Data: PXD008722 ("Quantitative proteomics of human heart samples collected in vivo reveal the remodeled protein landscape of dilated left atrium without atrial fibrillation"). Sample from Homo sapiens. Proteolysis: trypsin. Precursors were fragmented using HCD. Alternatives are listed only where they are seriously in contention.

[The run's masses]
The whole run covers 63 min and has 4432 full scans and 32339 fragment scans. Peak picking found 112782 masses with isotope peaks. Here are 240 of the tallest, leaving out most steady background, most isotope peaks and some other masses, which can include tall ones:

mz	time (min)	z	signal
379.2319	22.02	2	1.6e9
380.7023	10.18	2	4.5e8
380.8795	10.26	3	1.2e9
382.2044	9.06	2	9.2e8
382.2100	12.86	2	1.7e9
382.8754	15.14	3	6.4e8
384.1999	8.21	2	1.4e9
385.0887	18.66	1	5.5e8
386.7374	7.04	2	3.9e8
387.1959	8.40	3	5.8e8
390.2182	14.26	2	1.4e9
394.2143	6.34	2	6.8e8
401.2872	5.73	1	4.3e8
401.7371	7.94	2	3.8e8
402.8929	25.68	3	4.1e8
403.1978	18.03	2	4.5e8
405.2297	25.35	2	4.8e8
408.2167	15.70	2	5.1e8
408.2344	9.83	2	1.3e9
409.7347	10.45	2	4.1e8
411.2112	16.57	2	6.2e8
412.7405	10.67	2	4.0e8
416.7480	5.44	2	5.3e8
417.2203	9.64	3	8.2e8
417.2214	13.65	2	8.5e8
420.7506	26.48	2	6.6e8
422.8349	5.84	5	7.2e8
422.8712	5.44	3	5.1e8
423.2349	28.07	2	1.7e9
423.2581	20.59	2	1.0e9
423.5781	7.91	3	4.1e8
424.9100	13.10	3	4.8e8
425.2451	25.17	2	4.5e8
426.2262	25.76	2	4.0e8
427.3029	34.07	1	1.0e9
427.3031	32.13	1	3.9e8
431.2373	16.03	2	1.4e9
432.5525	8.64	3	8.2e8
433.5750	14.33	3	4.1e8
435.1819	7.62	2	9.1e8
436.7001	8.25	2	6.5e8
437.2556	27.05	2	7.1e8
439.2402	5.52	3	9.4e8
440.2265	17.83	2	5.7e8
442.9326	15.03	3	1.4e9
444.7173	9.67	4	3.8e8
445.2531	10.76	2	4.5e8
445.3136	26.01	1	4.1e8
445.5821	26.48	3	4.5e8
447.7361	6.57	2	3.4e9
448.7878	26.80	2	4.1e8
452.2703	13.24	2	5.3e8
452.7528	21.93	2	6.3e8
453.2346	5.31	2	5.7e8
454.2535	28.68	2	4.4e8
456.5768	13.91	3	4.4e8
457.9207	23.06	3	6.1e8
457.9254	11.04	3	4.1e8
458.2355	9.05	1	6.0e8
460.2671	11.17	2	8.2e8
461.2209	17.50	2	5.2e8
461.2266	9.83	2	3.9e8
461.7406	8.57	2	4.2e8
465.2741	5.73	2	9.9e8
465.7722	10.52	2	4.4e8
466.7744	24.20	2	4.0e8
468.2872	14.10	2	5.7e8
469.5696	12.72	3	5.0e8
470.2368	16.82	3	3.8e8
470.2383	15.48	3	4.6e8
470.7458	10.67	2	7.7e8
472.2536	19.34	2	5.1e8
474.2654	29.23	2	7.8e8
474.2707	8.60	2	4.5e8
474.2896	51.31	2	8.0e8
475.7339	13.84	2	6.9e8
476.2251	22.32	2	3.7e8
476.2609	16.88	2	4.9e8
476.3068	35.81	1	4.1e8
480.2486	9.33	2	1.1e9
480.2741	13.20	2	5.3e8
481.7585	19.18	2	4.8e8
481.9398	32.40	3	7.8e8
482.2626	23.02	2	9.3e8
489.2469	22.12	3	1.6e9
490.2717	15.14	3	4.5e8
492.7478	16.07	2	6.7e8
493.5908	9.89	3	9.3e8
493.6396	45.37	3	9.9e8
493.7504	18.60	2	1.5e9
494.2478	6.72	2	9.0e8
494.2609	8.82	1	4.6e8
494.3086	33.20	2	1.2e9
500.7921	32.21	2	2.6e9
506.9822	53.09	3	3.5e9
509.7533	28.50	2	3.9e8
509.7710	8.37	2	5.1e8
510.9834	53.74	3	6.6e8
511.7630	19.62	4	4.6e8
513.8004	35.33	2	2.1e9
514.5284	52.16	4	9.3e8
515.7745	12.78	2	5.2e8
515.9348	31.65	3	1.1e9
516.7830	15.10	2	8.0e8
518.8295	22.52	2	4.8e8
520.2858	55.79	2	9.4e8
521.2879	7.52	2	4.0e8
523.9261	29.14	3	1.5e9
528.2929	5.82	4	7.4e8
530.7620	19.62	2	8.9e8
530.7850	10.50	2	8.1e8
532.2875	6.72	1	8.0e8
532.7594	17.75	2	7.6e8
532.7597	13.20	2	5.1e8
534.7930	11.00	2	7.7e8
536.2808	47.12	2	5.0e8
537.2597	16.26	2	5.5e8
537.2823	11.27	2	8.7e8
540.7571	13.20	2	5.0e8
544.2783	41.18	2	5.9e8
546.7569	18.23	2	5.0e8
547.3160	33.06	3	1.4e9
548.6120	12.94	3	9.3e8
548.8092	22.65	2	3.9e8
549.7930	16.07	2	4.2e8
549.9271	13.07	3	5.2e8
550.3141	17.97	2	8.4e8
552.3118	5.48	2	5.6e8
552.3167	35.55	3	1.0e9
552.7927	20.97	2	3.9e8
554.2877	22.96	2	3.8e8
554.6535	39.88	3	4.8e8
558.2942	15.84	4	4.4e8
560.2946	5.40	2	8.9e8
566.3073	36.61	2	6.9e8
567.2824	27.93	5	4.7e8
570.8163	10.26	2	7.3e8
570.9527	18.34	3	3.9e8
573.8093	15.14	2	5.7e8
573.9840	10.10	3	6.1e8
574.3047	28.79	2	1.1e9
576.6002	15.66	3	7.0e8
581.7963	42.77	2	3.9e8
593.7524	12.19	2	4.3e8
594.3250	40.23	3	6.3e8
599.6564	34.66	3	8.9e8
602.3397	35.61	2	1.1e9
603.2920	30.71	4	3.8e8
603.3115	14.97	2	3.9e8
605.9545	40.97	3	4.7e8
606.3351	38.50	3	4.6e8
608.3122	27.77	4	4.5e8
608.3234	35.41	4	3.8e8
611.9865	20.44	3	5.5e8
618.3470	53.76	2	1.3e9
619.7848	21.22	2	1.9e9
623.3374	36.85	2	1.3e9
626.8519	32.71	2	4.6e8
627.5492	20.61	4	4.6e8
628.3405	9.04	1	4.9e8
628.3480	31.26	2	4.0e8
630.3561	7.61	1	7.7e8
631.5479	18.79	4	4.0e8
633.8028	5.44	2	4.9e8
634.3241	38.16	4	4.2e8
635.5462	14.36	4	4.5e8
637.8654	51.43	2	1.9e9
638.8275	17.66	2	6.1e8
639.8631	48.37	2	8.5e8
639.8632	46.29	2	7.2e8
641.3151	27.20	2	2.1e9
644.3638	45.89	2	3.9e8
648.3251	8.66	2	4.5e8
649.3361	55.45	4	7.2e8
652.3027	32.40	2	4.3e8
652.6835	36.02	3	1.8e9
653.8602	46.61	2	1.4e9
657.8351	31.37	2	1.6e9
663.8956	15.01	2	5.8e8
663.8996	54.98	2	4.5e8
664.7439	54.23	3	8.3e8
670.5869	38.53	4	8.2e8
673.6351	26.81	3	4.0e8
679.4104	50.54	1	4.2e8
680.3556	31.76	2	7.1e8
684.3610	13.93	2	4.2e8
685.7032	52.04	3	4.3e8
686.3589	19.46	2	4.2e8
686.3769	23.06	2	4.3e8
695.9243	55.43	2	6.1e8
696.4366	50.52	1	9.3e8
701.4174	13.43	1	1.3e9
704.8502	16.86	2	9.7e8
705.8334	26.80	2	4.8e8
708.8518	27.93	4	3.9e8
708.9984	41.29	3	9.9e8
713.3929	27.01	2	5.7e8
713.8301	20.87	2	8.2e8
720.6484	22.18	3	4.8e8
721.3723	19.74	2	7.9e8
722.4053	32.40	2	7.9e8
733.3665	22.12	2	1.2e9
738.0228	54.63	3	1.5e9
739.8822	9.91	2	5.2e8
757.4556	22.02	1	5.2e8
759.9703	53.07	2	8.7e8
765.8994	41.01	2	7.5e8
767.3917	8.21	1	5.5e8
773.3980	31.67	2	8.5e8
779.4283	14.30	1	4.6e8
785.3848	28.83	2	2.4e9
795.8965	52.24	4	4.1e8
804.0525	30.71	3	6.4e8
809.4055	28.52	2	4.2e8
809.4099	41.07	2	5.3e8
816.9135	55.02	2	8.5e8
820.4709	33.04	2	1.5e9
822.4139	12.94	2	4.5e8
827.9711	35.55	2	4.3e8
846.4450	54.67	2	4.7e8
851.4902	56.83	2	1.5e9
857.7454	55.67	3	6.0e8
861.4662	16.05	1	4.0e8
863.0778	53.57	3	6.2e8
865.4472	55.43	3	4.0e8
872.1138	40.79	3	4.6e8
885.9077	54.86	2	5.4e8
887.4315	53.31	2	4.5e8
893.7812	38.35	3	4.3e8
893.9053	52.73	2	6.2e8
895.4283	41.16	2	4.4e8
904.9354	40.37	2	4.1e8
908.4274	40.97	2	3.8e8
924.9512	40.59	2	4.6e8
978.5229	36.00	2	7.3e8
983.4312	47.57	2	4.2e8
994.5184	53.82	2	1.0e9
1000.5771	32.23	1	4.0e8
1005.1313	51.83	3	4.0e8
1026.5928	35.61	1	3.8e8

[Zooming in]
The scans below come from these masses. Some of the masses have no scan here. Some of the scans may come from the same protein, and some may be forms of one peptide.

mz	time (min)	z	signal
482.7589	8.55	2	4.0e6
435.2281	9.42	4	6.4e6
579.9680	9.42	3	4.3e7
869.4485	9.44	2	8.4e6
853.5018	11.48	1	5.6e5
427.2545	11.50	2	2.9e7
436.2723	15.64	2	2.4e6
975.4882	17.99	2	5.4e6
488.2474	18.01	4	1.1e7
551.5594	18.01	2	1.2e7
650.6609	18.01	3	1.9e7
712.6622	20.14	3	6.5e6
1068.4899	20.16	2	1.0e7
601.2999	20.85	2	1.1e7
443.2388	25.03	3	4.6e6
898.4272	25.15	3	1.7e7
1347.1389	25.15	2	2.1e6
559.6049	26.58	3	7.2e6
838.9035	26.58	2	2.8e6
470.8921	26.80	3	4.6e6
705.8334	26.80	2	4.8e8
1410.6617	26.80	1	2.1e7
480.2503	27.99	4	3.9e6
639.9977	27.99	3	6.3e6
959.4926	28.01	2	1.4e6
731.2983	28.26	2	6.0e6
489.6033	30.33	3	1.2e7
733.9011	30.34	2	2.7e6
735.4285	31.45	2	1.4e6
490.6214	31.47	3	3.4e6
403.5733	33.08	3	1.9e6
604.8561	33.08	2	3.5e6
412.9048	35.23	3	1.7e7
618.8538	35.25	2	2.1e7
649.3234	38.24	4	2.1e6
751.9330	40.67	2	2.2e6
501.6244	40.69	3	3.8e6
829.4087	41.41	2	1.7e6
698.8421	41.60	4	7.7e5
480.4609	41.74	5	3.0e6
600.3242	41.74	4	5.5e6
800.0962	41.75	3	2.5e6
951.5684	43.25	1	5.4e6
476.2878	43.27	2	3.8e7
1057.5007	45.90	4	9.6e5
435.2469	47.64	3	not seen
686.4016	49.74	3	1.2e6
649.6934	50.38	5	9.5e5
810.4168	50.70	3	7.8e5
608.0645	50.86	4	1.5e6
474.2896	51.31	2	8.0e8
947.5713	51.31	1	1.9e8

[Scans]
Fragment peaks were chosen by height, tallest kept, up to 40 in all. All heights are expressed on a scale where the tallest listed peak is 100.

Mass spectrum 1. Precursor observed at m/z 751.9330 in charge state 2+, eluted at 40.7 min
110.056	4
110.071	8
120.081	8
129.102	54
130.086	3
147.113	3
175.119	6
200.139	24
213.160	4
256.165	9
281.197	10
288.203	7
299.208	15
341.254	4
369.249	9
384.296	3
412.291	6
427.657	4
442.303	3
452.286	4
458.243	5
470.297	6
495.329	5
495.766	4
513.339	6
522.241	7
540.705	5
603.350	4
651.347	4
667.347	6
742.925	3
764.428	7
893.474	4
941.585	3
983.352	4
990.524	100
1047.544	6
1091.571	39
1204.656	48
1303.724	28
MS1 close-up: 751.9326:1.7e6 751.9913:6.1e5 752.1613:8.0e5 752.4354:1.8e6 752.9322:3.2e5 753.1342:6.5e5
Ions assigned: 990.524 = y8 | 1204.656 = y10 | 1091.571 = y9 | 1303.724 = y11 | 200.139 = b2 | 299.208 = b3 | 281.197 = b3-18 | 288.203 = y2 | 764.428 = y6 | 175.119 = y1 | 513.339 = b5 | 412.291 = b4 | 495.329 = b5-18 | 495.766 = y8(2+) | 893.474 = y7 | 651.347 = y5 | 341.254 = KVL internal | 213.160 = VL internal | 442.303 = KVLT internal | 384.296 = a4 | 742.925 = prec-18(2+)
Interpretation: AKVLTPELYAELR - very strong, 99%
From: Creatine kinase B-type (CKB, P12277)

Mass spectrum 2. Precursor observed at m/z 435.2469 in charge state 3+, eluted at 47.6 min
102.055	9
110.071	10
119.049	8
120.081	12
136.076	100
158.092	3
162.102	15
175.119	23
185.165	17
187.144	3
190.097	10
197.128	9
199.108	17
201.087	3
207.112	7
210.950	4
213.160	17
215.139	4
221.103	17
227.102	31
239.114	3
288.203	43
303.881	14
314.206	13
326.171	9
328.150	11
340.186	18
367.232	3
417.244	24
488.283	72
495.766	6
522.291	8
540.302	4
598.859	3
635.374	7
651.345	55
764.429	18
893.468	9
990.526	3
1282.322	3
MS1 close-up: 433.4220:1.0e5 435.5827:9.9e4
Relative to scan 1, the neutral mass is about 199.13 Da lighter. Shared peaks include scan 1's y1, y2, y5, y6, y7, y8 and y8(2+). Shifted by that mass: that scan's b4 to 213.160 (b2 here), b5 to 314.206 (b3 here).
Ions assigned: 136.076 = imm. Y | 488.283 = y4 | 651.345 = y5 | 288.203 = y2 | 227.102 = PE internal | 417.244 = y3 | 175.119 = y1 | 340.186 = PEL internal | 764.429 = y6 | 185.165 = a2 | 199.108 = TP internal | 213.160 = b2 | 314.206 = b3 | 328.150 = TPE internal | 893.468 = y7 | 197.128 = LT-18 internal | 102.055 = imm. E | 522.291 = b5-18 | 635.374 = b6-18 | 495.766 = y8(2+) | 215.139 = LT internal | 540.302 = b5 | 201.087 = AE internal | 158.092 = y1-17 | 990.526 = y8 | 187.144 = LT-28 internal
Interpretation: VLTPELYAELR - very strong, 99%
From: Creatine kinase B-type (CKB, P12277)

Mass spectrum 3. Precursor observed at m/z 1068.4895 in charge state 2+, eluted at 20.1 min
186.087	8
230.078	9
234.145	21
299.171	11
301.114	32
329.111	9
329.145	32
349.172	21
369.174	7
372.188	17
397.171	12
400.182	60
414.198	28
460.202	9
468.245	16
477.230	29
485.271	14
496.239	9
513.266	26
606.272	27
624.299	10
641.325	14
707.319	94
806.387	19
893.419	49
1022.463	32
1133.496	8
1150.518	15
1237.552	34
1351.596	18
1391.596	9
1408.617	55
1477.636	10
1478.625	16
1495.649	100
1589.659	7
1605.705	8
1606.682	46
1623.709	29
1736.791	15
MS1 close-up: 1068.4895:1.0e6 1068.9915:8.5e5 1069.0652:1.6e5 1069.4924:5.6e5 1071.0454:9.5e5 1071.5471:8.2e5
Ions assigned: 1495.649 = y14 | 707.319 = y6 | 400.182 = b4 | 1408.617 = y13 | 893.419 = y8 | 1606.682 = y15-17 | 1237.552 = y11 | 301.114 = DNA internal | 329.145 = b3 | 1022.463 = y9 | 1623.709 = y15 | 477.230 = y4 | 414.198 = DNAL internal | 606.272 = y5 | 513.266 = b5 | 234.145 = y2 | 349.172 = y3 | 806.387 = y7 | 1351.596 = y12 | 372.188 = a4 | 1478.625 = y14-17 | 1736.791 = y16 | 1150.518 = y10 | 485.271 = a5 | 641.325 = b6 | 299.171 = NAL internal | 624.299 = b6-17 | 1477.636 = y14-18 | 496.239 = b5-17 | 460.202 = y4-17 | 1391.596 = y13-17 | 230.078 = DN internal | 1605.705 = y15-18 | 1133.496 = y10-17 | 186.087 = NA internal
Interpretation: VDNALQSGNSQESVTEQDSK - very strong, 99%
From: Immunoglobulin kappa light chain (P0DOX7) (or a close relative)

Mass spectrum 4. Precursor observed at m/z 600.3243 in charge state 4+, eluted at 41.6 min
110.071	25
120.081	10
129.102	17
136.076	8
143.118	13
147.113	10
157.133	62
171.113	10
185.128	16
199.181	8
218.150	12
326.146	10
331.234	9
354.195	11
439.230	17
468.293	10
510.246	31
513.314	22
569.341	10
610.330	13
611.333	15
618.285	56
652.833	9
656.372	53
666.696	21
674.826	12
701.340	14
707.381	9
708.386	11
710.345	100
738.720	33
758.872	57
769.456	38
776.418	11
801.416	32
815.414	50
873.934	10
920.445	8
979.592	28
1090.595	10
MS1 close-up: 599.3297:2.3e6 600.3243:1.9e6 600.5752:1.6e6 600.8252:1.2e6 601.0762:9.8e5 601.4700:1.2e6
Ions assigned: 710.345 = b12(2+) | 157.133 = a2 | 758.872 = b13(2+) | 656.372 = y6 | 815.414 = b14(2+) | 769.456 = y7 | 738.720 = y19(3+) | 979.592 = y9 | 110.071 = imm. H | 666.696 = y17(3+) | 439.230 = ISTH internal | 129.102 = y1-18 | 185.128 = b2 | 701.340 = b12-18(2+) | 218.150 = y2 | 776.418 = y20(3+) | 468.293 = y4 | 569.341 = y5 | 326.146 = STH internal | 147.113 = y1 | 331.234 = y3 | 652.833 = b11(2+) | 136.076 = imm. Y | 920.445 = b8
Interpretation: ALTDYRAELRDDPIISTHLAK - very strong, 99%
From: 26S proteasome non-ATPase regulatory subunit 11 (PSMD11, O00231)

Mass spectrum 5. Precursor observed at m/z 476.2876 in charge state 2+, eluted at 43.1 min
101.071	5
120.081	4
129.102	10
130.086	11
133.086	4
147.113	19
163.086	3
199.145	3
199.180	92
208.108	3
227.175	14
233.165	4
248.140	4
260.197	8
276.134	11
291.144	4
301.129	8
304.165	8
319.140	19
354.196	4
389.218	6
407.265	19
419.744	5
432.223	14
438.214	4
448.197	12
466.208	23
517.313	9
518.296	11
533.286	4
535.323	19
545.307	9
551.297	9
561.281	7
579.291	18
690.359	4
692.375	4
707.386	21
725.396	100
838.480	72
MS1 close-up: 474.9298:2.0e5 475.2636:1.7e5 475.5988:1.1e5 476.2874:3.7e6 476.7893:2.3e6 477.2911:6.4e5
Ions assigned: 725.396 = y5 | 199.180 = a2 | 838.480 = y6 | 466.208 = W[+3.9949]QF internal | 147.113 = y1 | 407.265 = y3 | 535.323 = y4 | 319.140 = W[+3.9949]Q internal | 579.291 = IW[+3.9949]QF internal | 227.175 = b2 | 432.223 = IW[+3.9949]Q internal | 518.296 = y4-17 | 276.134 = QF internal | 130.086 = y1-17 | 129.102 = y1-18 | 545.307 = b4 | 517.313 = y4-18 | 304.165 = IW[+3.9949] internal | 260.197 = y2 | 389.218 = QFI internal | 419.744 = y6(2+) | 101.071 = imm. Q | 248.140 = QF-28 internal | 120.081 = imm. F | 291.144 = W[+3.9949]Q-28 internal | 692.375 = b5
Interpretation: IIW[+3.9949]QFIK - strong, 90%
From: Isocitrate dehydrogenase [NADP], mitochondrial (IDH2, P48735)

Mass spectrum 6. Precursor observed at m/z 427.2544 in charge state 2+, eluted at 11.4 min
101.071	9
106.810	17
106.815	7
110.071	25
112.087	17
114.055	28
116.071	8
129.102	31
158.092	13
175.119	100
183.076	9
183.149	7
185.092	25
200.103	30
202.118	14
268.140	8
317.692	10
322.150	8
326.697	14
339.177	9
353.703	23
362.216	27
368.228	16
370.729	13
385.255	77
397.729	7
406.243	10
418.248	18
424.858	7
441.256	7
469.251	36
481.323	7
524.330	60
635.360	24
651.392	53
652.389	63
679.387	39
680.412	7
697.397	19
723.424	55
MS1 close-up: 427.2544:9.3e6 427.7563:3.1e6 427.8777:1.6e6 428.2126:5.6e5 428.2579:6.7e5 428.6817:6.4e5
Ions assigned: 175.119 = y1 | 385.255 = y3 | 652.389 = y5-17 | 524.330 = y4-17 | 723.424 = y6-17 | 651.392 = a6 | 679.387 = b6 | 469.251 = b4 | 200.103 = AQ internal | 114.055 = b1 | 362.216 = y6-17(2+) | 185.092 = b2 | 418.248 = prec-18(2+) | 112.087 = imm. R-17 | 368.228 = y3-17 | 326.697 = y5-17(2+) | 158.092 = y1-17 | 370.729 = y6(2+) | 101.071 = imm. Q | 441.256 = a4
Interpretation: [+42.0106]-AAQRPLR - very strong, 98%
From: Esterase OVCA2 (OVCA2, Q8WZ82)

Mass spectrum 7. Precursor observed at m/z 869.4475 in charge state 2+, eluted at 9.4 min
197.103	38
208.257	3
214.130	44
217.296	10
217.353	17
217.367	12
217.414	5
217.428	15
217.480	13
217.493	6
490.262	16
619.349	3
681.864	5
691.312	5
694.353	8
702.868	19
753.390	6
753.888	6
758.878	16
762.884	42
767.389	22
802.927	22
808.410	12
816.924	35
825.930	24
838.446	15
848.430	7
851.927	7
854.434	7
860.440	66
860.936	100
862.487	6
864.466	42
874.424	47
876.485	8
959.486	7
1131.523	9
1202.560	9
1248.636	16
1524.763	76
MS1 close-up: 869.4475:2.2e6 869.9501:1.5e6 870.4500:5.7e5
Ions assigned: 860.936 = prec-17(2+) | 1524.763 = y15 | 860.440 = prec-18(2+) | 874.424 = y8 | 214.130 = b2 | 762.884 = y15(2+) | 864.466 = b9 | 197.103 = b2-17 | 816.924 = b16(2+) | 767.389 = b15(2+) | 702.868 = b14(2+) | 1248.636 = b13 | 758.878 = b15-17(2+) | 490.262 = y4 | 808.410 = b16-17(2+) | 1202.560 = y12 | 1131.523 = y11 | 694.353 = b14-17(2+)
Interpretation: GRPPKAGAEPASEREVS - very strong, 99%
From: Isoform LMW of Kininogen-1 (KNG1, P01042-2) (or a close relative)

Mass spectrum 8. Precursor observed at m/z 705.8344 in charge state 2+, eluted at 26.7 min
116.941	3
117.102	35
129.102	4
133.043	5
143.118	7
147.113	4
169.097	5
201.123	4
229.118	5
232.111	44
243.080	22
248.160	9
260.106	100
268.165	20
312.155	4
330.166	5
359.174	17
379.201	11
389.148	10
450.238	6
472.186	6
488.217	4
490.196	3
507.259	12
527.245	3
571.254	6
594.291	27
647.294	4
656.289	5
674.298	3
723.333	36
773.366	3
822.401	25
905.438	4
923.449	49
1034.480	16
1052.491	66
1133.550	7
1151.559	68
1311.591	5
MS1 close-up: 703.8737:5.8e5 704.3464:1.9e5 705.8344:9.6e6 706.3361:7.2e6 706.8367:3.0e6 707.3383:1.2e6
Ions assigned: 260.106 = b2 | 1151.559 = y11 | 1052.491 = y10 | 923.449 = y9 | 232.111 = a2 | 723.333 = y7 | 594.291 = y6 | 822.401 = y8 | 359.174 = b3 | 1034.480 = y10-18 | 507.259 = y5 | 379.201 = y3 | 389.148 = C[+57.0215]VE internal | 248.160 = y2 | 1133.550 = y11-18 | 571.254 = b5-18 | 450.238 = y4 | 133.043 = imm. C(cam) | 229.118 = VE internal | 330.166 = VET internal | 1311.591 = y12 | 312.155 = VET-18 internal | 488.217 = b4 | 147.113 = y1 | 129.102 = y1-18 | 647.294 = y12-18(2+) | 905.438 = y9-18 | 201.123 = TV internal | 490.196 = C[+57.0215]VET internal
Interpretation: VC[+57.0215]VETVESGAMTK - very strong, 99%
From: Isocitrate dehydrogenase [NADP], mitochondrial (IDH2, P48735)

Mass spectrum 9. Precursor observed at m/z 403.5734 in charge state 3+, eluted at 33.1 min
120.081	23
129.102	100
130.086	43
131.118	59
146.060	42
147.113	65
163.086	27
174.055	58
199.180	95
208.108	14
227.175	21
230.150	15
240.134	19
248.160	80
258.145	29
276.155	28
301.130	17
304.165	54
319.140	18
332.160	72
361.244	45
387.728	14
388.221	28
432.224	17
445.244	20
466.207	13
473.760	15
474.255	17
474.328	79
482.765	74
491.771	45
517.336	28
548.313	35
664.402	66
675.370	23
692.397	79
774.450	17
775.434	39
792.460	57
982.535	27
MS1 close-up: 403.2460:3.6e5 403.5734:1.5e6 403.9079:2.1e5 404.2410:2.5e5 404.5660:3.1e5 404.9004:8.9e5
Against scan 5, the neutral mass is about 257.14 Da heavier. Recurring here: that scan's b2 and y1. Shifted by that mass, divided by the ion's charge: that scan's y2 to 517.336 (y4 here), y3 to 664.402 (y5 here), y4 to 792.460 (y6 here), y5 to 982.535 (y7 here), y6(2+) to 548.313 (y8(2+) here).
Ions assigned: 129.102 = y1-18 | 199.180 = a2 | 482.765 = y7-18(2+) | 664.402 = y5 | 147.113 = y1 | 792.460 = y6 | 304.165 = IW[+3.9949] internal | 491.771 = y7(2+) | 130.086 = y1-17 | 775.434 = y6-17 | 548.313 = y8(2+) | 258.145 = y2-18 | 276.155 = y2 | 388.221 = y6-17(2+) | 517.336 = y4 | 982.535 = y7 | 120.081 = imm. F | 227.175 = b2 | 319.140 = W[+3.9949]Q internal | 432.224 = IW[+3.9949]Q internal | 774.450 = y6-18 | 387.728 = y6-18(2+) | 466.207 = W[+3.9949]QF internal
Interpretation: IIW[+3.9949]QFIKEK - strong, 90%
From: Isocitrate dehydrogenase [NADP], mitochondrial (IDH2, P48735)

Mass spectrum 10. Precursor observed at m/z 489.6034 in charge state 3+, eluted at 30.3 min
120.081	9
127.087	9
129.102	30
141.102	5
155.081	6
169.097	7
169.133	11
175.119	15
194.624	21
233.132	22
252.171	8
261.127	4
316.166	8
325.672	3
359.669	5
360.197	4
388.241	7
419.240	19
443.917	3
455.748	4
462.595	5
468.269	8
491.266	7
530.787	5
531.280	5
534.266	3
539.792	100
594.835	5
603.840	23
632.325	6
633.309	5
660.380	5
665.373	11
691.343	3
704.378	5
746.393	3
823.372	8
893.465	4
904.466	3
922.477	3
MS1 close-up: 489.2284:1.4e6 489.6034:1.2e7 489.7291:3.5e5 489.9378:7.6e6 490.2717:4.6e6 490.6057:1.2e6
Ions assigned: 539.792 = y9(2+) | 603.840 = y10(2+) | 233.132 = a2 | 194.624 = y3(2+) | 175.119 = y1 | 120.081 = imm. F | 468.269 = prec-64(3+) | 316.166 = PAF internal | 169.097 = PA internal | 388.241 = y3 | 491.266 = y8(2+) | 632.325 = y5-18 | 660.380 = y11(2+) | 633.309 = y5-17 | 594.835 = y10-18(2+) | 531.280 = b9-18(2+) | 530.787 = y9-18(2+) | 141.102 = PA-28 internal | 704.378 = b6 | 455.748 = y7(2+) | 360.197 = y9(3+) | 261.127 = b2 | 893.465 = y7-17 | 691.343 = PAFIFD internal | 746.393 = y6-17 | 325.672 = y5(2+)
Interpretation: M[+15.9949]LKPAFIFDGRR - very strong, 99%
From: UDP-glucose 6-dehydrogenase (UGDH, O60701)

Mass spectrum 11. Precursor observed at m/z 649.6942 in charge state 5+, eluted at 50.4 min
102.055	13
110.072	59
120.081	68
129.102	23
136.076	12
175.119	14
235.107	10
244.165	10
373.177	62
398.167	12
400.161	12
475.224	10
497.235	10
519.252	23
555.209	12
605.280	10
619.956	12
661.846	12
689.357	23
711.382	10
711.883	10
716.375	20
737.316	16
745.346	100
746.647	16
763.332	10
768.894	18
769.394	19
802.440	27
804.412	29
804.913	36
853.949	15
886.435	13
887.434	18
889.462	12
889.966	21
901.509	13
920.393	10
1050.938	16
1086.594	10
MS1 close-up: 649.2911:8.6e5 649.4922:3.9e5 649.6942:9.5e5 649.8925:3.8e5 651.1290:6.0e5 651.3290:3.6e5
Ions assigned: 745.346 = y6 | 120.081 = imm. F | 373.177 = y6(2+) | 110.072 = imm. H | 519.252 = y4 | 746.647 = b17(3+) | 1050.938 = b16(2+) | 175.119 = y1 | 102.055 = imm. E | 555.209 = b8(2+) | 136.076 = imm. Y | 400.161 = b3 | 619.956 = y15(3+) | 235.107 = a2
Interpretation: DFHFYHM[+15.9949]DLYDSEDRLHLFPEENTR with an M+2 precursor - strong, 85%
From: Fibronectin type III and SPRY domain-containing protein 2 (FSD2, A1L4K1)

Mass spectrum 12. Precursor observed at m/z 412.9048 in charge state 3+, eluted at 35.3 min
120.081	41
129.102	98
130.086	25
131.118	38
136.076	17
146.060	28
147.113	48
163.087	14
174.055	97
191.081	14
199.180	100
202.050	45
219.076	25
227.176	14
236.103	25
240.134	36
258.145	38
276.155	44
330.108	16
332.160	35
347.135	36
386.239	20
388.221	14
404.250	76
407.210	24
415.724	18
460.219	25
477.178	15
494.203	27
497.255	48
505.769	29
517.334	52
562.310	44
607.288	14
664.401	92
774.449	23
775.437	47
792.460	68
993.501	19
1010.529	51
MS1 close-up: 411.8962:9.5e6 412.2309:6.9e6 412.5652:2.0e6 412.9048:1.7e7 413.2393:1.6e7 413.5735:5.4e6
Compared with scan 9, the neutral mass is about 27.99 Da heavier. Recurring here: scan 9's b2, y1, y2, y4, y5 and y6. Shifted by that mass, divided by the ion's charge: scan 9's y7 to 1010.529, y7(2+) to 505.769, y8(2+) to 562.310.
Ions assigned: 199.180 = a2 | 129.102 = y1-18 | 664.401 = y5 | 404.250 = y3 | 792.460 = y6 | 517.334 = y4 | 1010.529 = y7 | 147.113 = y1 | 497.255 = y7-17(2+) | 775.437 = y6-17 | 276.155 = y2 | 562.310 = y8(2+) | 120.081 = imm. F | 258.145 = y2-18 | 347.135 = W[+31.9898]Q internal | 332.160 = IW[+31.9898] internal | 505.769 = y7(2+) | 494.203 = W[+31.9898]QF internal | 460.219 = IW[+31.9898]Q internal | 130.086 = y1-17 | 774.449 = y6-18 | 386.239 = y3-18 | 993.501 = y7-17 | 607.288 = IW[+31.9898]QF internal | 227.176 = b2 | 388.221 = y6-17(2+)
Interpretation: IIW[+31.9898]QFIKEK - strong, 90%
From: Isocitrate dehydrogenase [NADP], mitochondrial (IDH2, P48735)

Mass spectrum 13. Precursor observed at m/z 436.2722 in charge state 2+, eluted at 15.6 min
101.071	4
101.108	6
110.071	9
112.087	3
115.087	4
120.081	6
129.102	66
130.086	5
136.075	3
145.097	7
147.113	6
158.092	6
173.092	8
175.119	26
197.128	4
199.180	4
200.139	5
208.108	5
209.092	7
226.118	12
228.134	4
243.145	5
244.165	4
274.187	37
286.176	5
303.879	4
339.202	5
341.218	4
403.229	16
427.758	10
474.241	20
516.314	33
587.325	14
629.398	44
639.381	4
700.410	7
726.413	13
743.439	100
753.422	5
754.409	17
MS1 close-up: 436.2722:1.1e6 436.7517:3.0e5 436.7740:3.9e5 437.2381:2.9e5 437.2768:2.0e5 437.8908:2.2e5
Ions assigned: 743.439 = y6 | 629.398 = y5 | 274.187 = y2 | 516.314 = y4 | 175.119 = y1 | 403.229 = y3 | 726.413 = y6-17 | 226.118 = b2-17 | 427.758 = prec-17(2+) | 101.108 = a1 | 158.092 = y1-17 | 200.139 = NL-28 internal | 339.202 = b3-17 | 243.145 = b2 | 228.134 = NL internal | 341.218 = NLI internal | 112.087 = imm. R-17
Interpretation: KNLIEVR - very strong, 99%
From: Sulfide:quinone oxidoreductase, mitochondrial (SQOR, Q9Y6N5)
Likely co-fragmented peptide: TALLGGGQR, 2+, precursor 436.75. Ions: 173.092 = b2 | 286.176 = b3 | 474.241 = y5 | 587.325 = y6 | 700.410 = y7

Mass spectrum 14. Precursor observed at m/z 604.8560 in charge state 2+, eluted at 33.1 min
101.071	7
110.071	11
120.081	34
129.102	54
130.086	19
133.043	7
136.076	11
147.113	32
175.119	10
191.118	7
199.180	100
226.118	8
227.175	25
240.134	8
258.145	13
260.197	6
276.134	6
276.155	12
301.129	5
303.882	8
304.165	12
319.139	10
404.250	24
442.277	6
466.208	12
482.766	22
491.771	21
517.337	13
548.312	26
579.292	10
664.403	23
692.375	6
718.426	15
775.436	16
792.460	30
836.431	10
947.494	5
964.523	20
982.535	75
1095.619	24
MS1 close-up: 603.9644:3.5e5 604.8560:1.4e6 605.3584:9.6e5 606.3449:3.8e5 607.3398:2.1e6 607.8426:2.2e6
The same neutral mass as scan 9, at another charge and at about the same time. The peaks in common include that scan's y1, y2, y4, y5, y6, y7, y7(2+) and y8(2+).
Ions assigned: 199.180 = a2 | 982.535 = y7 | 129.102 = y1-18 | 120.081 = imm. F | 147.113 = y1 | 792.460 = y6 | 548.312 = y8(2+) | 227.175 = b2 | 1095.619 = y8 | 404.250 = y3 | 664.403 = y5 | 482.766 = y7-18(2+) | 491.771 = y7(2+) | 964.523 = y7-18 | 130.086 = y1-17 | 775.436 = y6-17 | 517.337 = y4 | 258.145 = y2-18 | 466.208 = W[+3.9949]QF internal | 276.155 = y2 | 304.165 = IW[+3.9949] internal | 579.292 = IW[+3.9949]QF internal | 319.139 = W[+3.9949]Q internal | 101.071 = imm. Q | 692.375 = b5 | 276.134 = QF internal
Interpretation: IIW[+3.9949]QFIKEK - strong, 90%
From: Isocitrate dehydrogenase [NADP], mitochondrial (IDH2, P48735)

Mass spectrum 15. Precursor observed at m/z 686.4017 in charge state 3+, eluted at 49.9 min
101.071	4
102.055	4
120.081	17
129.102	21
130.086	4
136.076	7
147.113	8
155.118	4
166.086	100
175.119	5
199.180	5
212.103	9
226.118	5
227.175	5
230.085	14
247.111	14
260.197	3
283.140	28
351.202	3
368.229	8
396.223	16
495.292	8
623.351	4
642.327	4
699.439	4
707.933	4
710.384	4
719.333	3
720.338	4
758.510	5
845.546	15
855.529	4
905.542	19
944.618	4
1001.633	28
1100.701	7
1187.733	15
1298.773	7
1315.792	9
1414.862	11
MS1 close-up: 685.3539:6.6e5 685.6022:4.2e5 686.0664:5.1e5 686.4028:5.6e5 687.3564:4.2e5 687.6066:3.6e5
Ions assigned: 283.140 = PNA internal | 1001.633 = y10 | 129.102 = y1-18 | 905.542 = y18(2+) | 396.223 = PNAI internal | 845.546 = y8 | 1187.733 = y12 | 247.111 = b2 | 1414.862 = y14 | 1315.792 = y13 | 495.292 = PNAIV internal | 147.113 = y1 | 1100.701 = y11 | 1298.773 = y13-17 | 758.510 = y7 | 707.933 = y14(2+) | 944.618 = y9 | 101.071 = imm. Q | 130.086 = y1-17 | 623.351 = PNAIVQ internal | 642.327 = b6 | 260.197 = y2
Interpretation: VM[+15.9949]PNAIVQSVGVSSGKLLIK with an M+1 precursor - very strong, 99%
From: Apoptosis-inducing factor 1, mitochondrial (AIFM1, O95831)

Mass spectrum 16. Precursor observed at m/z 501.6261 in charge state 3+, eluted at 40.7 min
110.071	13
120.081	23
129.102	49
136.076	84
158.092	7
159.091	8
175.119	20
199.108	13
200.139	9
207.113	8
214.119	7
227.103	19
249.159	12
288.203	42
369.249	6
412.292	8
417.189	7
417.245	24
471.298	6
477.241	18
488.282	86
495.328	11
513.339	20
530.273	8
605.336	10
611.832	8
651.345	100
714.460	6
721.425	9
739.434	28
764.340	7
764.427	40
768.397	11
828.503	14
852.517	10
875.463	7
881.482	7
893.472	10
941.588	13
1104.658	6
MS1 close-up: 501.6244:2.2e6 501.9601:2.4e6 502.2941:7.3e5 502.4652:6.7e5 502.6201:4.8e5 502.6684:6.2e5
Same neutral mass as scan 1, at another charge and at about the same time. Shared peaks include scan 1's b2, b4, b5, y1, y2, y5, y6 and y7.
Ions assigned: 651.345 = y5 | 488.282 = y4 | 136.076 = imm. Y | 288.203 = y2 | 764.427 = y6 | 739.434 = b7 | 417.245 = y3 | 175.119 = y1 | 513.339 = b5 | 227.103 = PE internal | 199.108 = TP internal | 495.328 = b5-18 | 893.472 = y7 | 852.517 = b8 | 721.425 = b7-18 | 200.139 = b2 | 412.292 = b4 | 875.463 = y7-18 | 158.092 = y1-17
Interpretation: AKVLTPELYAELR - very strong, 98%
From: Creatine kinase B-type (CKB, P12277)

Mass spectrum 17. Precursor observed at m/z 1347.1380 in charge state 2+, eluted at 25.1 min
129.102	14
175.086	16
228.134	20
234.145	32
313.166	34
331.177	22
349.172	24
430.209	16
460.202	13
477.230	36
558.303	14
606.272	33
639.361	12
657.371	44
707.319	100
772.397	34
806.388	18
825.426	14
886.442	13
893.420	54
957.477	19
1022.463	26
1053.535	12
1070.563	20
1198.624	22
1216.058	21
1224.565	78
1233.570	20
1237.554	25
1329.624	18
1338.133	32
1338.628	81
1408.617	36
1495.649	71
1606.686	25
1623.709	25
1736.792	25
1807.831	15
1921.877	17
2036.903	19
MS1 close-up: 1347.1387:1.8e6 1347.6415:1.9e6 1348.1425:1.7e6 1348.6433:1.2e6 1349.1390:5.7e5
Against scan 3, the neutral mass is about 557.30 Da heavier. Shared peaks include that scan's y7, y8, y9, y11, y13, y14, y15 and y16. Moved by the same mass: that scan's b3 to 886.442 (b7 here), b4 to 957.477 (b8 here), b5 to 1070.563 (b9 here), b6 to 1198.624 (b10 here).
Ions assigned: 707.319 = y6 | 1338.628 = prec-17(2+) | 1224.565 = y22-18(2+) | 1495.649 = y14 | 893.420 = y8 | 657.371 = b5 | 1408.617 = y13 | 477.230 = y4 | 772.397 = b6 | 606.272 = y5 | 1338.133 = prec-18(2+) | 234.145 = y2 | 1022.463 = y9 | 1736.792 = y16 | 1623.709 = y15 | 1606.686 = y15-17 | 1237.554 = y11 | 349.172 = y3 | 331.177 = W[+15.9949]K internal | 1198.624 = b10 | 228.134 = b2 | 1070.563 = b9 | 1233.570 = y22(2+) | 2036.903 = y19 | 957.477 = b8 | 806.388 = y7 | 1921.877 = y18 | 430.209 = b3 | 1807.831 = y17 | 129.102 = y1-18 | 558.303 = b4 | 886.442 = b7 | 460.202 = y4-17 | 639.361 = b5-18 | 1053.535 = b9-17
Interpretation: VQW[+15.9949]KVDNALQSGNSQESVTEQDSK - strong, 90%
From: Immunoglobulin kappa light chain (P0DOX7) (or a close relative)

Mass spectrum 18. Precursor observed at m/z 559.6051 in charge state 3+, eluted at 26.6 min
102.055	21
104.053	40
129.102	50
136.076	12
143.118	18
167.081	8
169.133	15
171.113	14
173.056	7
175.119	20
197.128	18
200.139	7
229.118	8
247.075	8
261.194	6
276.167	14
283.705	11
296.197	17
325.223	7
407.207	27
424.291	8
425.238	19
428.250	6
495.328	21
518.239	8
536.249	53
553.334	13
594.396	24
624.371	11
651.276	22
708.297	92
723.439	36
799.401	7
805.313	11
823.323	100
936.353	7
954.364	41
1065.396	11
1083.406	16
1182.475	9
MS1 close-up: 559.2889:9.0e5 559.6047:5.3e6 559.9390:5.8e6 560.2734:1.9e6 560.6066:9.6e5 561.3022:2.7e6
Ions assigned: 823.323 = y7 | 708.297 = y6 | 536.249 = y4 | 954.364 = y8 | 104.053 = imm. M | 723.439 = b7 | 407.207 = y3 | 594.396 = b6 | 651.276 = y5 | 495.328 = b5 | 102.055 = imm. E | 175.119 = y1 | 425.238 = PVVE internal | 197.128 = PV internal | 143.118 = a2 | 296.197 = PVV internal | 1083.406 = y9 | 169.133 = PV-28 internal | 276.167 = y2 | 171.113 = b2 | 805.313 = y7-18 | 1065.396 = y9-18 | 1182.475 = y10 | 424.291 = KPVV internal | 518.239 = y4-18 | 247.075 = MD internal | 229.118 = VE internal | 936.353 = y8-18 | 173.056 = DG internal | 325.223 = KPV internal | 200.139 = AK internal
Interpretation: VAKPVVEMDGDEMTR - very strong, 99%
From: Isocitrate dehydrogenase [NADP], mitochondrial (IDH2, P48735)

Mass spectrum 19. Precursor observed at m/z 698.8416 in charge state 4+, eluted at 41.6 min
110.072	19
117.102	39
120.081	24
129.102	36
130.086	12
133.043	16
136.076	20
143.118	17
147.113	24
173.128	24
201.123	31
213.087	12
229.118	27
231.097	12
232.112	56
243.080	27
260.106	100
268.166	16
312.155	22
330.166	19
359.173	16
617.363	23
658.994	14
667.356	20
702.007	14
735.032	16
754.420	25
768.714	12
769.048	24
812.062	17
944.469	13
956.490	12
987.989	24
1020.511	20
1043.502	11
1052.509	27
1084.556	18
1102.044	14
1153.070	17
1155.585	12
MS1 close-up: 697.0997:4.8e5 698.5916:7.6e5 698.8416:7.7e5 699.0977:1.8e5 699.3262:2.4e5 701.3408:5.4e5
Ions assigned: 260.106 = b2 | 232.112 = a2 | 129.102 = y1-18 | 201.123 = TV internal | 229.118 = VE internal | 1052.509 = y20(2+) | 754.420 = y7 | 987.989 = y19(2+) | 147.113 = y1 | 173.128 = TV-28 internal | 769.048 = y22(3+) isotope | 617.363 = y6 | 312.155 = VET-18 internal | 1020.511 = y20-64(2+) | 110.072 = imm. H | 330.166 = VET internal | 1084.556 = y10 | 359.173 = b3 | 735.032 = y21(3+) | 133.043 = imm. C(cam) | 702.007 = y20(3+) | 1102.044 = y21(2+) | 658.994 = y19(3+) | 944.469 = y18(2+) | 1155.585 = y11 | 130.086 = y1-17 | 768.714 = y22(3+) | 231.097 = ET internal | 213.087 = ET-18 internal | 1043.502 = y20-18(2+)
Interpretation: VC[+57.0215]VETVESGAM[+15.9949]TKDLAGC[+57.0215]IHGLSNVK with an M+1 precursor - strong, 90%
From: Isocitrate dehydrogenase [NADP], mitochondrial (IDH2, P48735)

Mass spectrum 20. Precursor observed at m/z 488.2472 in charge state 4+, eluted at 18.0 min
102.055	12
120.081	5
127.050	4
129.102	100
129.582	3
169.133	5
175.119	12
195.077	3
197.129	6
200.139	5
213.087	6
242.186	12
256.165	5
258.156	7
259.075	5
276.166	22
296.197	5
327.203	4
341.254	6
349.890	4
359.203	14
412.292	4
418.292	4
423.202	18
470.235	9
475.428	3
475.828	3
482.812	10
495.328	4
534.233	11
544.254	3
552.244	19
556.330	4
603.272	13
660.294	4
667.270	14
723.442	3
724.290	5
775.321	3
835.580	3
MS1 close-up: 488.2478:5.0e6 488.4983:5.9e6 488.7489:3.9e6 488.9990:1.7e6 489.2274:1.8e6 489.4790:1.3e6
Ions assigned: 276.166 = y2 | 552.244 = y4 | 423.202 = y3 | 359.203 = y3-64 | 667.270 = y5 | 603.272 = y5-64 | 242.186 = b2 | 175.119 = y1 | 102.055 = imm. E | 534.233 = y4-18 | 482.812 = b9(2+) | 258.156 = y2-18 | 341.254 = b3 | 197.129 = PV internal | 724.290 = y6 | 169.133 = PV-28 internal | 200.139 = AK internal | 296.197 = PVV internal | 418.292 = b8(2+) | 660.294 = y6-64 | 412.292 = b4 | 556.330 = b10(2+) | 775.321 = y7-64 | 129.582 = y2-18(2+) | 835.580 = b8
Interpretation: IKVAKPVVEM[+15.9949]DGDEM[+15.9949]TR - very strong, 99%
From: Isocitrate dehydrogenase [NADP], mitochondrial (IDH2, P48735)

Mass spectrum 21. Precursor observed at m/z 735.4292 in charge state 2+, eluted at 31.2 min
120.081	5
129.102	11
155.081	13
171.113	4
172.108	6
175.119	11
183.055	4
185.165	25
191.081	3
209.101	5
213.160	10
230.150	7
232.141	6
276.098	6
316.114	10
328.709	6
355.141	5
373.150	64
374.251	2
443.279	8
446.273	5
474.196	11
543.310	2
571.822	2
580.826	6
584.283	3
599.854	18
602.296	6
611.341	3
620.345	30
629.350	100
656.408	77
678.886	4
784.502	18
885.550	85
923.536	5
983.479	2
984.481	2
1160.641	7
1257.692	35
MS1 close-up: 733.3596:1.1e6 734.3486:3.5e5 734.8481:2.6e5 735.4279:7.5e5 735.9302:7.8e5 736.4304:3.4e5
Ions assigned: 629.350 = y11(2+) | 885.550 = y8 | 656.408 = y6 | 373.150 = PGW[+31.9898] internal | 1257.692 = y11 | 620.345 = y11-18(2+) | 185.165 = a2 | 784.502 = y7 | 155.081 = PG internal | 175.119 = y1 | 474.196 = PGW[+31.9898]T internal | 213.160 = b2 | 443.279 = y8(2+) | 1160.641 = y10 | 230.150 = TK internal | 602.296 = PGW[+31.9898]TK internal | 580.826 = y10(2+) | 328.709 = y6(2+) | 232.141 = y2 | 276.098 = GW[+31.9898] internal | 446.273 = y4 | 678.886 = y12(2+) | 171.113 = IG internal | 611.341 = b11-17(2+) | 571.822 = y10-18(2+) | 543.310 = y9-18(2+)
Interpretation: LVPGW[+31.9898]TKPITIGR - strong, 90%
From: Isocitrate dehydrogenase [NADP], mitochondrial (IDH2, P48735)

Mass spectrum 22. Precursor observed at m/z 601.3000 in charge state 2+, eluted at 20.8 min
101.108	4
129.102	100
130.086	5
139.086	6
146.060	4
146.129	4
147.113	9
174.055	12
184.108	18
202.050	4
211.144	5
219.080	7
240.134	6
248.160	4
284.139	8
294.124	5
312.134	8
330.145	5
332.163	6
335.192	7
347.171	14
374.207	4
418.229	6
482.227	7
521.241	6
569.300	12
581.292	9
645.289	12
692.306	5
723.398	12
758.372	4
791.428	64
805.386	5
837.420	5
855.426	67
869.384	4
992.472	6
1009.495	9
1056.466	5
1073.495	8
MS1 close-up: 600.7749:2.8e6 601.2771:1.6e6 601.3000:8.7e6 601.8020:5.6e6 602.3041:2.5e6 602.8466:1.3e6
Ions assigned: 129.102 = y1-18 | 855.426 = y7 | 791.428 = y7-64 | 347.171 = b2 | 569.300 = prec-64(2+) | 645.289 = y5 | 581.292 = y5-64 | 147.113 = y1 | 1009.495 = y8-64 | 1073.495 = y8 | 482.227 = y4 | 335.192 = y3 | 418.229 = y4-64 | 521.241 = PLYM[+15.9949] internal | 330.145 = b2-17 | 1056.466 = y8-17 | 130.086 = y1-17 | 837.420 = y7-18 | 758.372 = y6 | 248.160 = y2 | 101.108 = a1 | 374.207 = PLY internal
Interpretation: KW[+31.9898]PLYM[+15.9949]STK - strong, 90%
From: Isocitrate dehydrogenase [NADP], mitochondrial (IDH2, P48735)

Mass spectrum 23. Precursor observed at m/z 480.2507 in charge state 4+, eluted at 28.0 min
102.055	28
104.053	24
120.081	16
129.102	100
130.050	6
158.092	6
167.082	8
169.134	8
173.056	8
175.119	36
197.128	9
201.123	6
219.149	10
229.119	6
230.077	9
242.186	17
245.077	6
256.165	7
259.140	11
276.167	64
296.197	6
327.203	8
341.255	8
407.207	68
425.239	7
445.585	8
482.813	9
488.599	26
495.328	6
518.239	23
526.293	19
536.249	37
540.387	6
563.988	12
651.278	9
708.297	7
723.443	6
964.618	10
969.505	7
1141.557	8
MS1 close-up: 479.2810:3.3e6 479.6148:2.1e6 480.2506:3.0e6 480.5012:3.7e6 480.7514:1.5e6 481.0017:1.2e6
Compared with scan 20, the neutral mass is about 31.99 Da lighter. Recurring here: scan 20's b2, b3, b9(2+), y1 and y2.
Ions assigned: 407.207 = y3 | 276.167 = y2 | 536.249 = y4 | 175.119 = y1 | 102.055 = imm. E | 104.053 = imm. M | 518.239 = y4-18 | 242.186 = b2 | 259.140 = y2-17 | 964.618 = b9 | 197.128 = PV internal | 482.813 = b9(2+) | 651.278 = y5 | 169.134 = PV-28 internal | 173.056 = DG internal | 341.255 = b3 | 708.297 = y6 | 425.239 = PVVE internal | 296.197 = PVV internal | 245.077 = DE internal | 158.092 = y1-17 | 229.119 = VE internal | 201.123 = VE-28 internal | 540.387 = b5
Interpretation: IKVAKPVVEMDGDEMTR - very strong, 98%
From: Isocitrate dehydrogenase [NADP], mitochondrial (IDH2, P48735)

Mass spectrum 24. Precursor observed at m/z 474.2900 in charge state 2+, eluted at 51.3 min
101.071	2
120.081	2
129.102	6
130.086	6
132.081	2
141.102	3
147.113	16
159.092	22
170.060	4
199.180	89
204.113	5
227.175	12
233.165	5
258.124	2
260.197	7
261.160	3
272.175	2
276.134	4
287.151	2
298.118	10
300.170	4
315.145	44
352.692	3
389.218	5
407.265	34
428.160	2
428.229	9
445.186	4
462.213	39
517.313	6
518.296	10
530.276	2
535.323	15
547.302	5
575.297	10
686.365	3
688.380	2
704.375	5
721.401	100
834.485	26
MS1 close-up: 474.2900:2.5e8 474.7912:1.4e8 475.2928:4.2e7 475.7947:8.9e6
Compared with scan 5, the neutral mass is about 4.00 Da lighter. Recurring here: scan 5's b2, y1, y2, y3 and y4. Shifted by that mass: that scan's b5 to 688.380, y5 to 721.401, y6 to 834.485.
Ions assigned: 721.401 = y5 | 199.180 = a2 | 315.145 = WQ internal | 462.213 = WQF internal | 407.265 = y3 | 834.485 = y6 | 159.092 = imm. W | 147.113 = y1 | 535.323 = y4 | 227.175 = b2 | 575.297 = IWQF internal | 518.296 = y4-17 | 428.229 = IWQ internal | 260.197 = y2 | 130.086 = y1-17 | 517.313 = y4-18 | 129.102 = y1-18 | 704.375 = y5-17 | 233.165 = FI-28 internal | 389.218 = QFI internal | 276.134 = QF internal | 300.170 = IW internal | 352.692 = y5-17(2+) | 261.160 = FI internal | 272.175 = IW-28 internal | 287.151 = WQ-28 internal | 101.071 = imm. Q | 120.081 = imm. F | 688.380 = b5
Interpretation: IIWQFIK - very strong, 99%
From: Isocitrate dehydrogenase [NADP], mitochondrial (IDH2, P48735)

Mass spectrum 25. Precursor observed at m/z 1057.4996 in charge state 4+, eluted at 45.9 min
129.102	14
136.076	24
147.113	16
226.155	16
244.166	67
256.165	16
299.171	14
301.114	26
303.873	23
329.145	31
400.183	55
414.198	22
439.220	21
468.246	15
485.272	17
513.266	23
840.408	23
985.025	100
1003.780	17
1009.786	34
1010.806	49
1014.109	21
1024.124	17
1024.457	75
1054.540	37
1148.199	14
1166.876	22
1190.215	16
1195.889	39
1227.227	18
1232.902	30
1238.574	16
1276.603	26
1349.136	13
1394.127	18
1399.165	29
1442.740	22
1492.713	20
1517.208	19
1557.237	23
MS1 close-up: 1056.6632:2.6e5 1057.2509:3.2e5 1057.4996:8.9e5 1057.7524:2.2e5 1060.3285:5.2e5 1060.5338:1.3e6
Ions assigned: 400.183 = b4 | 1195.889 = y33(3+) | 1054.540 = y9 | 329.145 = b3 | 1399.165 = y25(2+) | 301.114 = DNA internal | 136.076 = imm. Y | 513.266 = b5 | 840.408 = y7 | 1442.740 = y13 | 1166.876 = y32(3+) | 414.198 = DNAL internal | 439.220 = y3 | 485.272 = a5 | 1238.574 = y34(3+) | 147.113 = y1 | 468.246 = y8-18(2+) | 129.102 = y1-18 | 299.171 = NAL internal
Interpretation: VDNALQSGNSQESVTEQDSKDSTYSLSSTLTLSKADYEK with an M+1 precursor - moderate, 80% or VDNALQSGNSQESVTEQ[+0.9840]DSKDSTYSLSSTLTLSKADYEK - very weak, 5%
A deamidated peptide is hard to tell from a heavier isotope of the unmodified one.
From: Immunoglobulin kappa light chain (P0DOX7) (or a close relative)

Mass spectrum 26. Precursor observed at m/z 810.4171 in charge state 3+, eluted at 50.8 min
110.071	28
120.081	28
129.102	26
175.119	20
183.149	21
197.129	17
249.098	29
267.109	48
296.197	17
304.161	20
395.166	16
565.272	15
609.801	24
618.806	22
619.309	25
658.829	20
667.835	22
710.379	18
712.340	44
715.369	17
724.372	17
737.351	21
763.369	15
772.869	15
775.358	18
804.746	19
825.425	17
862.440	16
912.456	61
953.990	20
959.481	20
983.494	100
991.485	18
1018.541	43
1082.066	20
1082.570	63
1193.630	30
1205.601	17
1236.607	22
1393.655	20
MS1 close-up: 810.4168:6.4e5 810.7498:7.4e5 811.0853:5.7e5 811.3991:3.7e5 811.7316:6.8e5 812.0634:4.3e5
Ions assigned: 983.494 = y8 | 912.456 = y7 | 267.109 = b2 | 712.340 = y5 | 1193.630 = y10 | 249.098 = b2-18 | 120.081 = imm. F | 110.071 = imm. H | 619.309 = b11(2+) isotope | 609.801 = b11-18(2+) | 618.806 = b11(2+) | 1236.607 = b11 | 1082.066 = y19(2+) | 953.990 = y17(2+) | 175.119 = y1 | 804.746 = prec-17(3+) | 825.425 = y6 | 395.166 = b3 | 565.272 = y4
Interpretation: EHQKGRPTSTNPIASIFAW[+31.9898]TR - strong, 85%
From: Isocitrate dehydrogenase [NADP], mitochondrial (IDH2, P48735)

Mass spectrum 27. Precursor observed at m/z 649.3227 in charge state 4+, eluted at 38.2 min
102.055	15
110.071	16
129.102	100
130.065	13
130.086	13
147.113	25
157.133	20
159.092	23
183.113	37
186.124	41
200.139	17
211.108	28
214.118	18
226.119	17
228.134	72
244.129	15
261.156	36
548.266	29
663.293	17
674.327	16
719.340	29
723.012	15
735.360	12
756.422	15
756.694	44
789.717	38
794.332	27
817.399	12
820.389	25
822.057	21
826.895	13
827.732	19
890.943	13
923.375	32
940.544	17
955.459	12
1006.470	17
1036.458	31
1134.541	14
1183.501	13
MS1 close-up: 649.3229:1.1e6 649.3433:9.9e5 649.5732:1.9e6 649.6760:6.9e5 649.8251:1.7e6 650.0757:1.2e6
Ions assigned: 129.102 = y1-18 | 228.134 = b2 | 756.694 = y19(3+) | 186.124 = NV-28 internal | 789.717 = y20(3+) | 261.156 = y2 | 923.375 = y8 | 1036.458 = y9 | 548.266 = y5 | 211.108 = b2-17 | 794.332 = y7 | 147.113 = y1 | 827.732 = y21(3+) | 214.118 = NV internal | 663.293 = y6 | 200.139 = a2 | 723.012 = y18(3+) | 244.129 = y2-17 | 102.055 = imm. E | 1134.541 = y19(2+) | 130.086 = y1-17 | 826.895 = y14(2+) | 890.943 = y15(2+) | 1183.501 = y10 | 955.459 = y16(2+)
Interpretation: LNVTEQEKIDKLM[+15.9949]IEMDGTENK - very strong, 99%
From: Alpha-enolase (ENO1, P06733)

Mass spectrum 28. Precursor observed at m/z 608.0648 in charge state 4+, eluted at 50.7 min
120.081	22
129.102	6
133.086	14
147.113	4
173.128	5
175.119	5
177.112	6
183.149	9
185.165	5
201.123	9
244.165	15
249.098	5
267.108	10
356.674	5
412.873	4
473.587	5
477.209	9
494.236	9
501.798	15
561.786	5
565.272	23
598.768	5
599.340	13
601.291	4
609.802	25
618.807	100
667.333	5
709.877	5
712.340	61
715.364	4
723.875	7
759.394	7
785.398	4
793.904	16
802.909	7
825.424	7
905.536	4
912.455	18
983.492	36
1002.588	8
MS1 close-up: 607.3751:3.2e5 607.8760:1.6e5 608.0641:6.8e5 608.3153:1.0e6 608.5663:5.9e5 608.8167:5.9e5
The same neutral mass as scan 26, in a different charge state and at about the same time. Shared peaks include scan 26's b2, b11(2+), y1, y4, y5, y6, y7 and y8.
Ions assigned: 618.807 = b11(2+) | 712.340 = y5 | 983.492 = y8 | 609.802 = b11-18(2+) | 565.272 = y4 | 120.081 = imm. F | 912.455 = y7 | 793.904 = b15-18(2+) | 267.108 = b2 | 477.209 = y3-17 | 201.123 = SI internal | 494.236 = y3 | 723.875 = b13(2+) | 825.424 = y6 | 802.909 = b15(2+) | 759.394 = b14(2+) | 175.119 = y1 | 667.333 = b12(2+) | 356.674 = y5(2+) | 249.098 = b2-18 | 173.128 = SI-28 internal | 561.786 = b10(2+) | 715.364 = b13-17(2+) | 412.873 = b11(3+)
Interpretation: EHQKGRPTSTNPIASIFAW[+31.9898]TR - strong, 85%
From: Isocitrate dehydrogenase [NADP], mitochondrial (IDH2, P48735)

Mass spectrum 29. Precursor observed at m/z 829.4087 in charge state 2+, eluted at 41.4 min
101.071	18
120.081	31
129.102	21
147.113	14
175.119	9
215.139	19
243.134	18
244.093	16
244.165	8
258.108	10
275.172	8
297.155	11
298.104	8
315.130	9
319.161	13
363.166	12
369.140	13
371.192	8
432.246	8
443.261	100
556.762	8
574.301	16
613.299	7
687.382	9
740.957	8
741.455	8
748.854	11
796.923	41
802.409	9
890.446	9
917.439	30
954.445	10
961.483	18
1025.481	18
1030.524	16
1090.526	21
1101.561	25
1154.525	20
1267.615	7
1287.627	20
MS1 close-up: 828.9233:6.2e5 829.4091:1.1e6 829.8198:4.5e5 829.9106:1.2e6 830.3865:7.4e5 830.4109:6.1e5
Ions assigned: 443.261 = y4 | 917.439 = y8 | 1101.561 = y10 | 129.102 = y1-18 | 1287.627 = y12 | 215.139 = a2 | 243.134 = b2 | 101.071 = imm. Q | 574.301 = y5 | 1030.524 = y9 | 147.113 = y1 | 297.155 = PAQ internal | 258.108 = EQ internal | 802.409 = y7 | 315.130 = EQG internal | 687.382 = y6 | 371.192 = b3 | 275.172 = y2
Interpretation: LEQGQ[+0.9840]AIDDLMPAQK - very strong, 98%
From: Creatine kinase B-type (CKB, P12277)

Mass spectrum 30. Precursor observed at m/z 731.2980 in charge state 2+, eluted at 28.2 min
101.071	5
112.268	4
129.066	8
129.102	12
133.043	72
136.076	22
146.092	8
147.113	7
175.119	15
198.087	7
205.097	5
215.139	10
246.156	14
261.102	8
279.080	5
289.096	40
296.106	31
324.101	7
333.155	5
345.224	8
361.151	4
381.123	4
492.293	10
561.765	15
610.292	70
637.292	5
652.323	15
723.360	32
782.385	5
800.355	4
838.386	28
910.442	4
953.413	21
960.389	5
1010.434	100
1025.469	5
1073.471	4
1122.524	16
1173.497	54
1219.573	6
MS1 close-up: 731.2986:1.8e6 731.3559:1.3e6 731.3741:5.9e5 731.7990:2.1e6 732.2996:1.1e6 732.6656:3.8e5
Ions assigned: 1010.434 = y9 | 133.043 = imm. C(cam) | 1173.497 = y10 | 289.096 = b3 | 723.360 = y6 | 296.106 = C[+57.0215]Y-28 internal | 838.386 = y7 | 136.076 = imm. Y | 953.413 = y8 | 652.323 = y5 | 175.119 = y1 | 246.156 = y2 | 492.293 = y4 | 261.102 = a3 | 345.224 = y3 | 129.066 = b2 | 324.101 = C[+57.0215]Y internal | 101.071 = a2 | 381.123 = C[+57.0215]YG internal
Interpretation: GAC[+57.0215]YGDDAC[+57.0215]FVAR - very strong, 99%
From: Protein phosphatase PTC7 homolog (PPTC7, Q8NI37)
Likely co-fragmented peptide: ELPPDQAQYC[+57.0215]IK, 2+, precursor 731.36. Ions: 147.113 = y1 | 782.385 = y6 | 910.442 = y7 | 1025.469 = y8 | 1122.524 = y9 | 1219.573 = y10

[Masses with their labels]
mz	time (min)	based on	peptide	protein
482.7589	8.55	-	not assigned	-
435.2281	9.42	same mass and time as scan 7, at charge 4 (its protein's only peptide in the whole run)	GRPPKAGAEPASEREVS	KNG1 (or a close relative) (rests on one peptide)
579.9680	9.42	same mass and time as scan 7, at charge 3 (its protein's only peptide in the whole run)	GRPPKAGAEPASEREVS	KNG1 (or a close relative) (rests on one peptide)
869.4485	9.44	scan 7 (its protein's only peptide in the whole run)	GRPPKAGAEPASEREVS	KNG1 (or a close relative) (rests on one peptide)
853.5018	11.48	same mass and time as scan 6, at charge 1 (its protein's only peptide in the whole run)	[+42.0106]-AAQRPLR	OVCA2 (rests on one peptide)
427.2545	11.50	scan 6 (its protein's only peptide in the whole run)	[+42.0106]-AAQRPLR	OVCA2 (rests on one peptide)
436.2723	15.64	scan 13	KNLIEVR	SQOR
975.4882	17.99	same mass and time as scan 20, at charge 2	IKVAKPVVEM[+15.9949]DGDEM[+15.9949]TR	IDH2
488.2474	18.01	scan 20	IKVAKPVVEM[+15.9949]DGDEM[+15.9949]TR	IDH2
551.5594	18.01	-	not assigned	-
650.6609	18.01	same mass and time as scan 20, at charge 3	IKVAKPVVEM[+15.9949]DGDEM[+15.9949]TR	IDH2
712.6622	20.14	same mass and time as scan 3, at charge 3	VDNALQSGNSQESVTEQDSK	Immunoglobulin kappa light chain (P0DOX7) (or a close relative)
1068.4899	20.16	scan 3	VDNALQSGNSQESVTEQDSK	Immunoglobulin kappa light chain (P0DOX7) (or a close relative)
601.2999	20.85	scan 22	KW[+31.9898]PLYM[+15.9949]STK	IDH2
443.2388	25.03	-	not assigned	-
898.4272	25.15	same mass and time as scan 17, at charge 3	VQW[+15.9949]KVDNALQSGNSQESVTEQDSK	Immunoglobulin kappa light chain (P0DOX7) (or a close relative)
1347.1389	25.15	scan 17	VQW[+15.9949]KVDNALQSGNSQESVTEQDSK	Immunoglobulin kappa light chain (P0DOX7) (or a close relative)
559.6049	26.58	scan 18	VAKPVVEMDGDEMTR	IDH2
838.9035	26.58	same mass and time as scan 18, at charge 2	VAKPVVEMDGDEMTR	IDH2
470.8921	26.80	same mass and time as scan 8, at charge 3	VC[+57.0215]VETVESGAMTK	IDH2
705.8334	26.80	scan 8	VC[+57.0215]VETVESGAMTK	IDH2
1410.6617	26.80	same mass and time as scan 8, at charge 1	VC[+57.0215]VETVESGAMTK	IDH2
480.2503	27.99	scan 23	IKVAKPVVEMDGDEMTR	IDH2
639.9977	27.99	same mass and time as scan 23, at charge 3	IKVAKPVVEMDGDEMTR	IDH2
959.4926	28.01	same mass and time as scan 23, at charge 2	IKVAKPVVEMDGDEMTR	IDH2
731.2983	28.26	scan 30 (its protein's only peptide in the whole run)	GAC[+57.0215]YGDDAC[+57.0215]FVAR	PPTC7 (rests on one peptide)
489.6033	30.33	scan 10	M[+15.9949]LKPAFIFDGRR	UGDH
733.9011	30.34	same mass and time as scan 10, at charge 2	M[+15.9949]LKPAFIFDGRR	UGDH
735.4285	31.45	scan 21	LVPGW[+31.9898]TKPITIGR	IDH2
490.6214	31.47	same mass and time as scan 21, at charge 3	LVPGW[+31.9898]TKPITIGR	IDH2
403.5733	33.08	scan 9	IIW[+3.9949]QFIKEK	IDH2
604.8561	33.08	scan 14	IIW[+3.9949]QFIKEK	IDH2
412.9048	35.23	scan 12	IIW[+31.9898]QFIKEK	IDH2
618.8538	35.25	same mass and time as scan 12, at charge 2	IIW[+31.9898]QFIKEK	IDH2
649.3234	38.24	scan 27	LNVTEQEKIDKLM[+15.9949]IEMDGTENK	ENO1
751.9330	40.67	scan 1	AKVLTPELYAELR	CKB
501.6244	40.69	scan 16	AKVLTPELYAELR	CKB
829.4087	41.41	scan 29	LEQGQ[+0.9840]AIDDLMPAQK	CKB
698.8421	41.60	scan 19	VC[+57.0215]VETVESGAM[+15.9949]TKDLAGC[+57.0215]IHGLSNVK with an M+1 precursor	IDH2
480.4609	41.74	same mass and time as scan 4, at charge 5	ALTDYRAELRDDPIISTHLAK	PSMD11
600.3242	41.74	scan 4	ALTDYRAELRDDPIISTHLAK	PSMD11
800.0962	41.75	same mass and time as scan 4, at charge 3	ALTDYRAELRDDPIISTHLAK	PSMD11
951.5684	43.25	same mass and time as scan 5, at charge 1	IIW[+3.9949]QFIK	IDH2
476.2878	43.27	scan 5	IIW[+3.9949]QFIK	IDH2
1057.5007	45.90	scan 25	VDNALQSGNSQESVTEQDSKDSTYSLSSTLTLSKADYEK with an M+1 precursor (uncertain)	Immunoglobulin kappa light chain (P0DOX7) (or a close relative)
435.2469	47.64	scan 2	VLTPELYAELR	CKB
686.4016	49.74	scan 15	VM[+15.9949]PNAIVQSVGVSSGKLLIK with an M+1 precursor	AIFM1
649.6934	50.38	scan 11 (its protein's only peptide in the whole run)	DFHFYHM[+15.9949]DLYDSEDRLHLFPEENTR with an M+2 precursor	FSD2 (rests on one peptide)
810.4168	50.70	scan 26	EHQKGRPTSTNPIASIFAW[+31.9898]TR	IDH2
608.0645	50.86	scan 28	EHQKGRPTSTNPIASIFAW[+31.9898]TR	IDH2
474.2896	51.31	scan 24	IIWQFIK	IDH2
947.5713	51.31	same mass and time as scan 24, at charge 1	IIWQFIK	IDH2

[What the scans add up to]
- Scans 1, 2, 16 and 29: 3 peptides of Creatine kinase B-type (CKB, P12277). These scans cover residues 31-43 and 367-381 of its 381 residues.
- Scans 3, 17 and 25: 3 peptides of Immunoglobulin kappa light chain (P0DOX7). These scans cover residues 146-188 of its 214 residues. Each could also come from a close relative.
- Scans 5, 8, 9, 12, 14, 18, 19, 20, 21, 22, 23, 24, 26 and 28: 9 peptides of Isocitrate dehydrogenase [NADP], mitochondrial (IDH2, P48735). These scans cover residues 44-69, 160-172, 243-251, 357-377 and 401-426 of its 452 residues.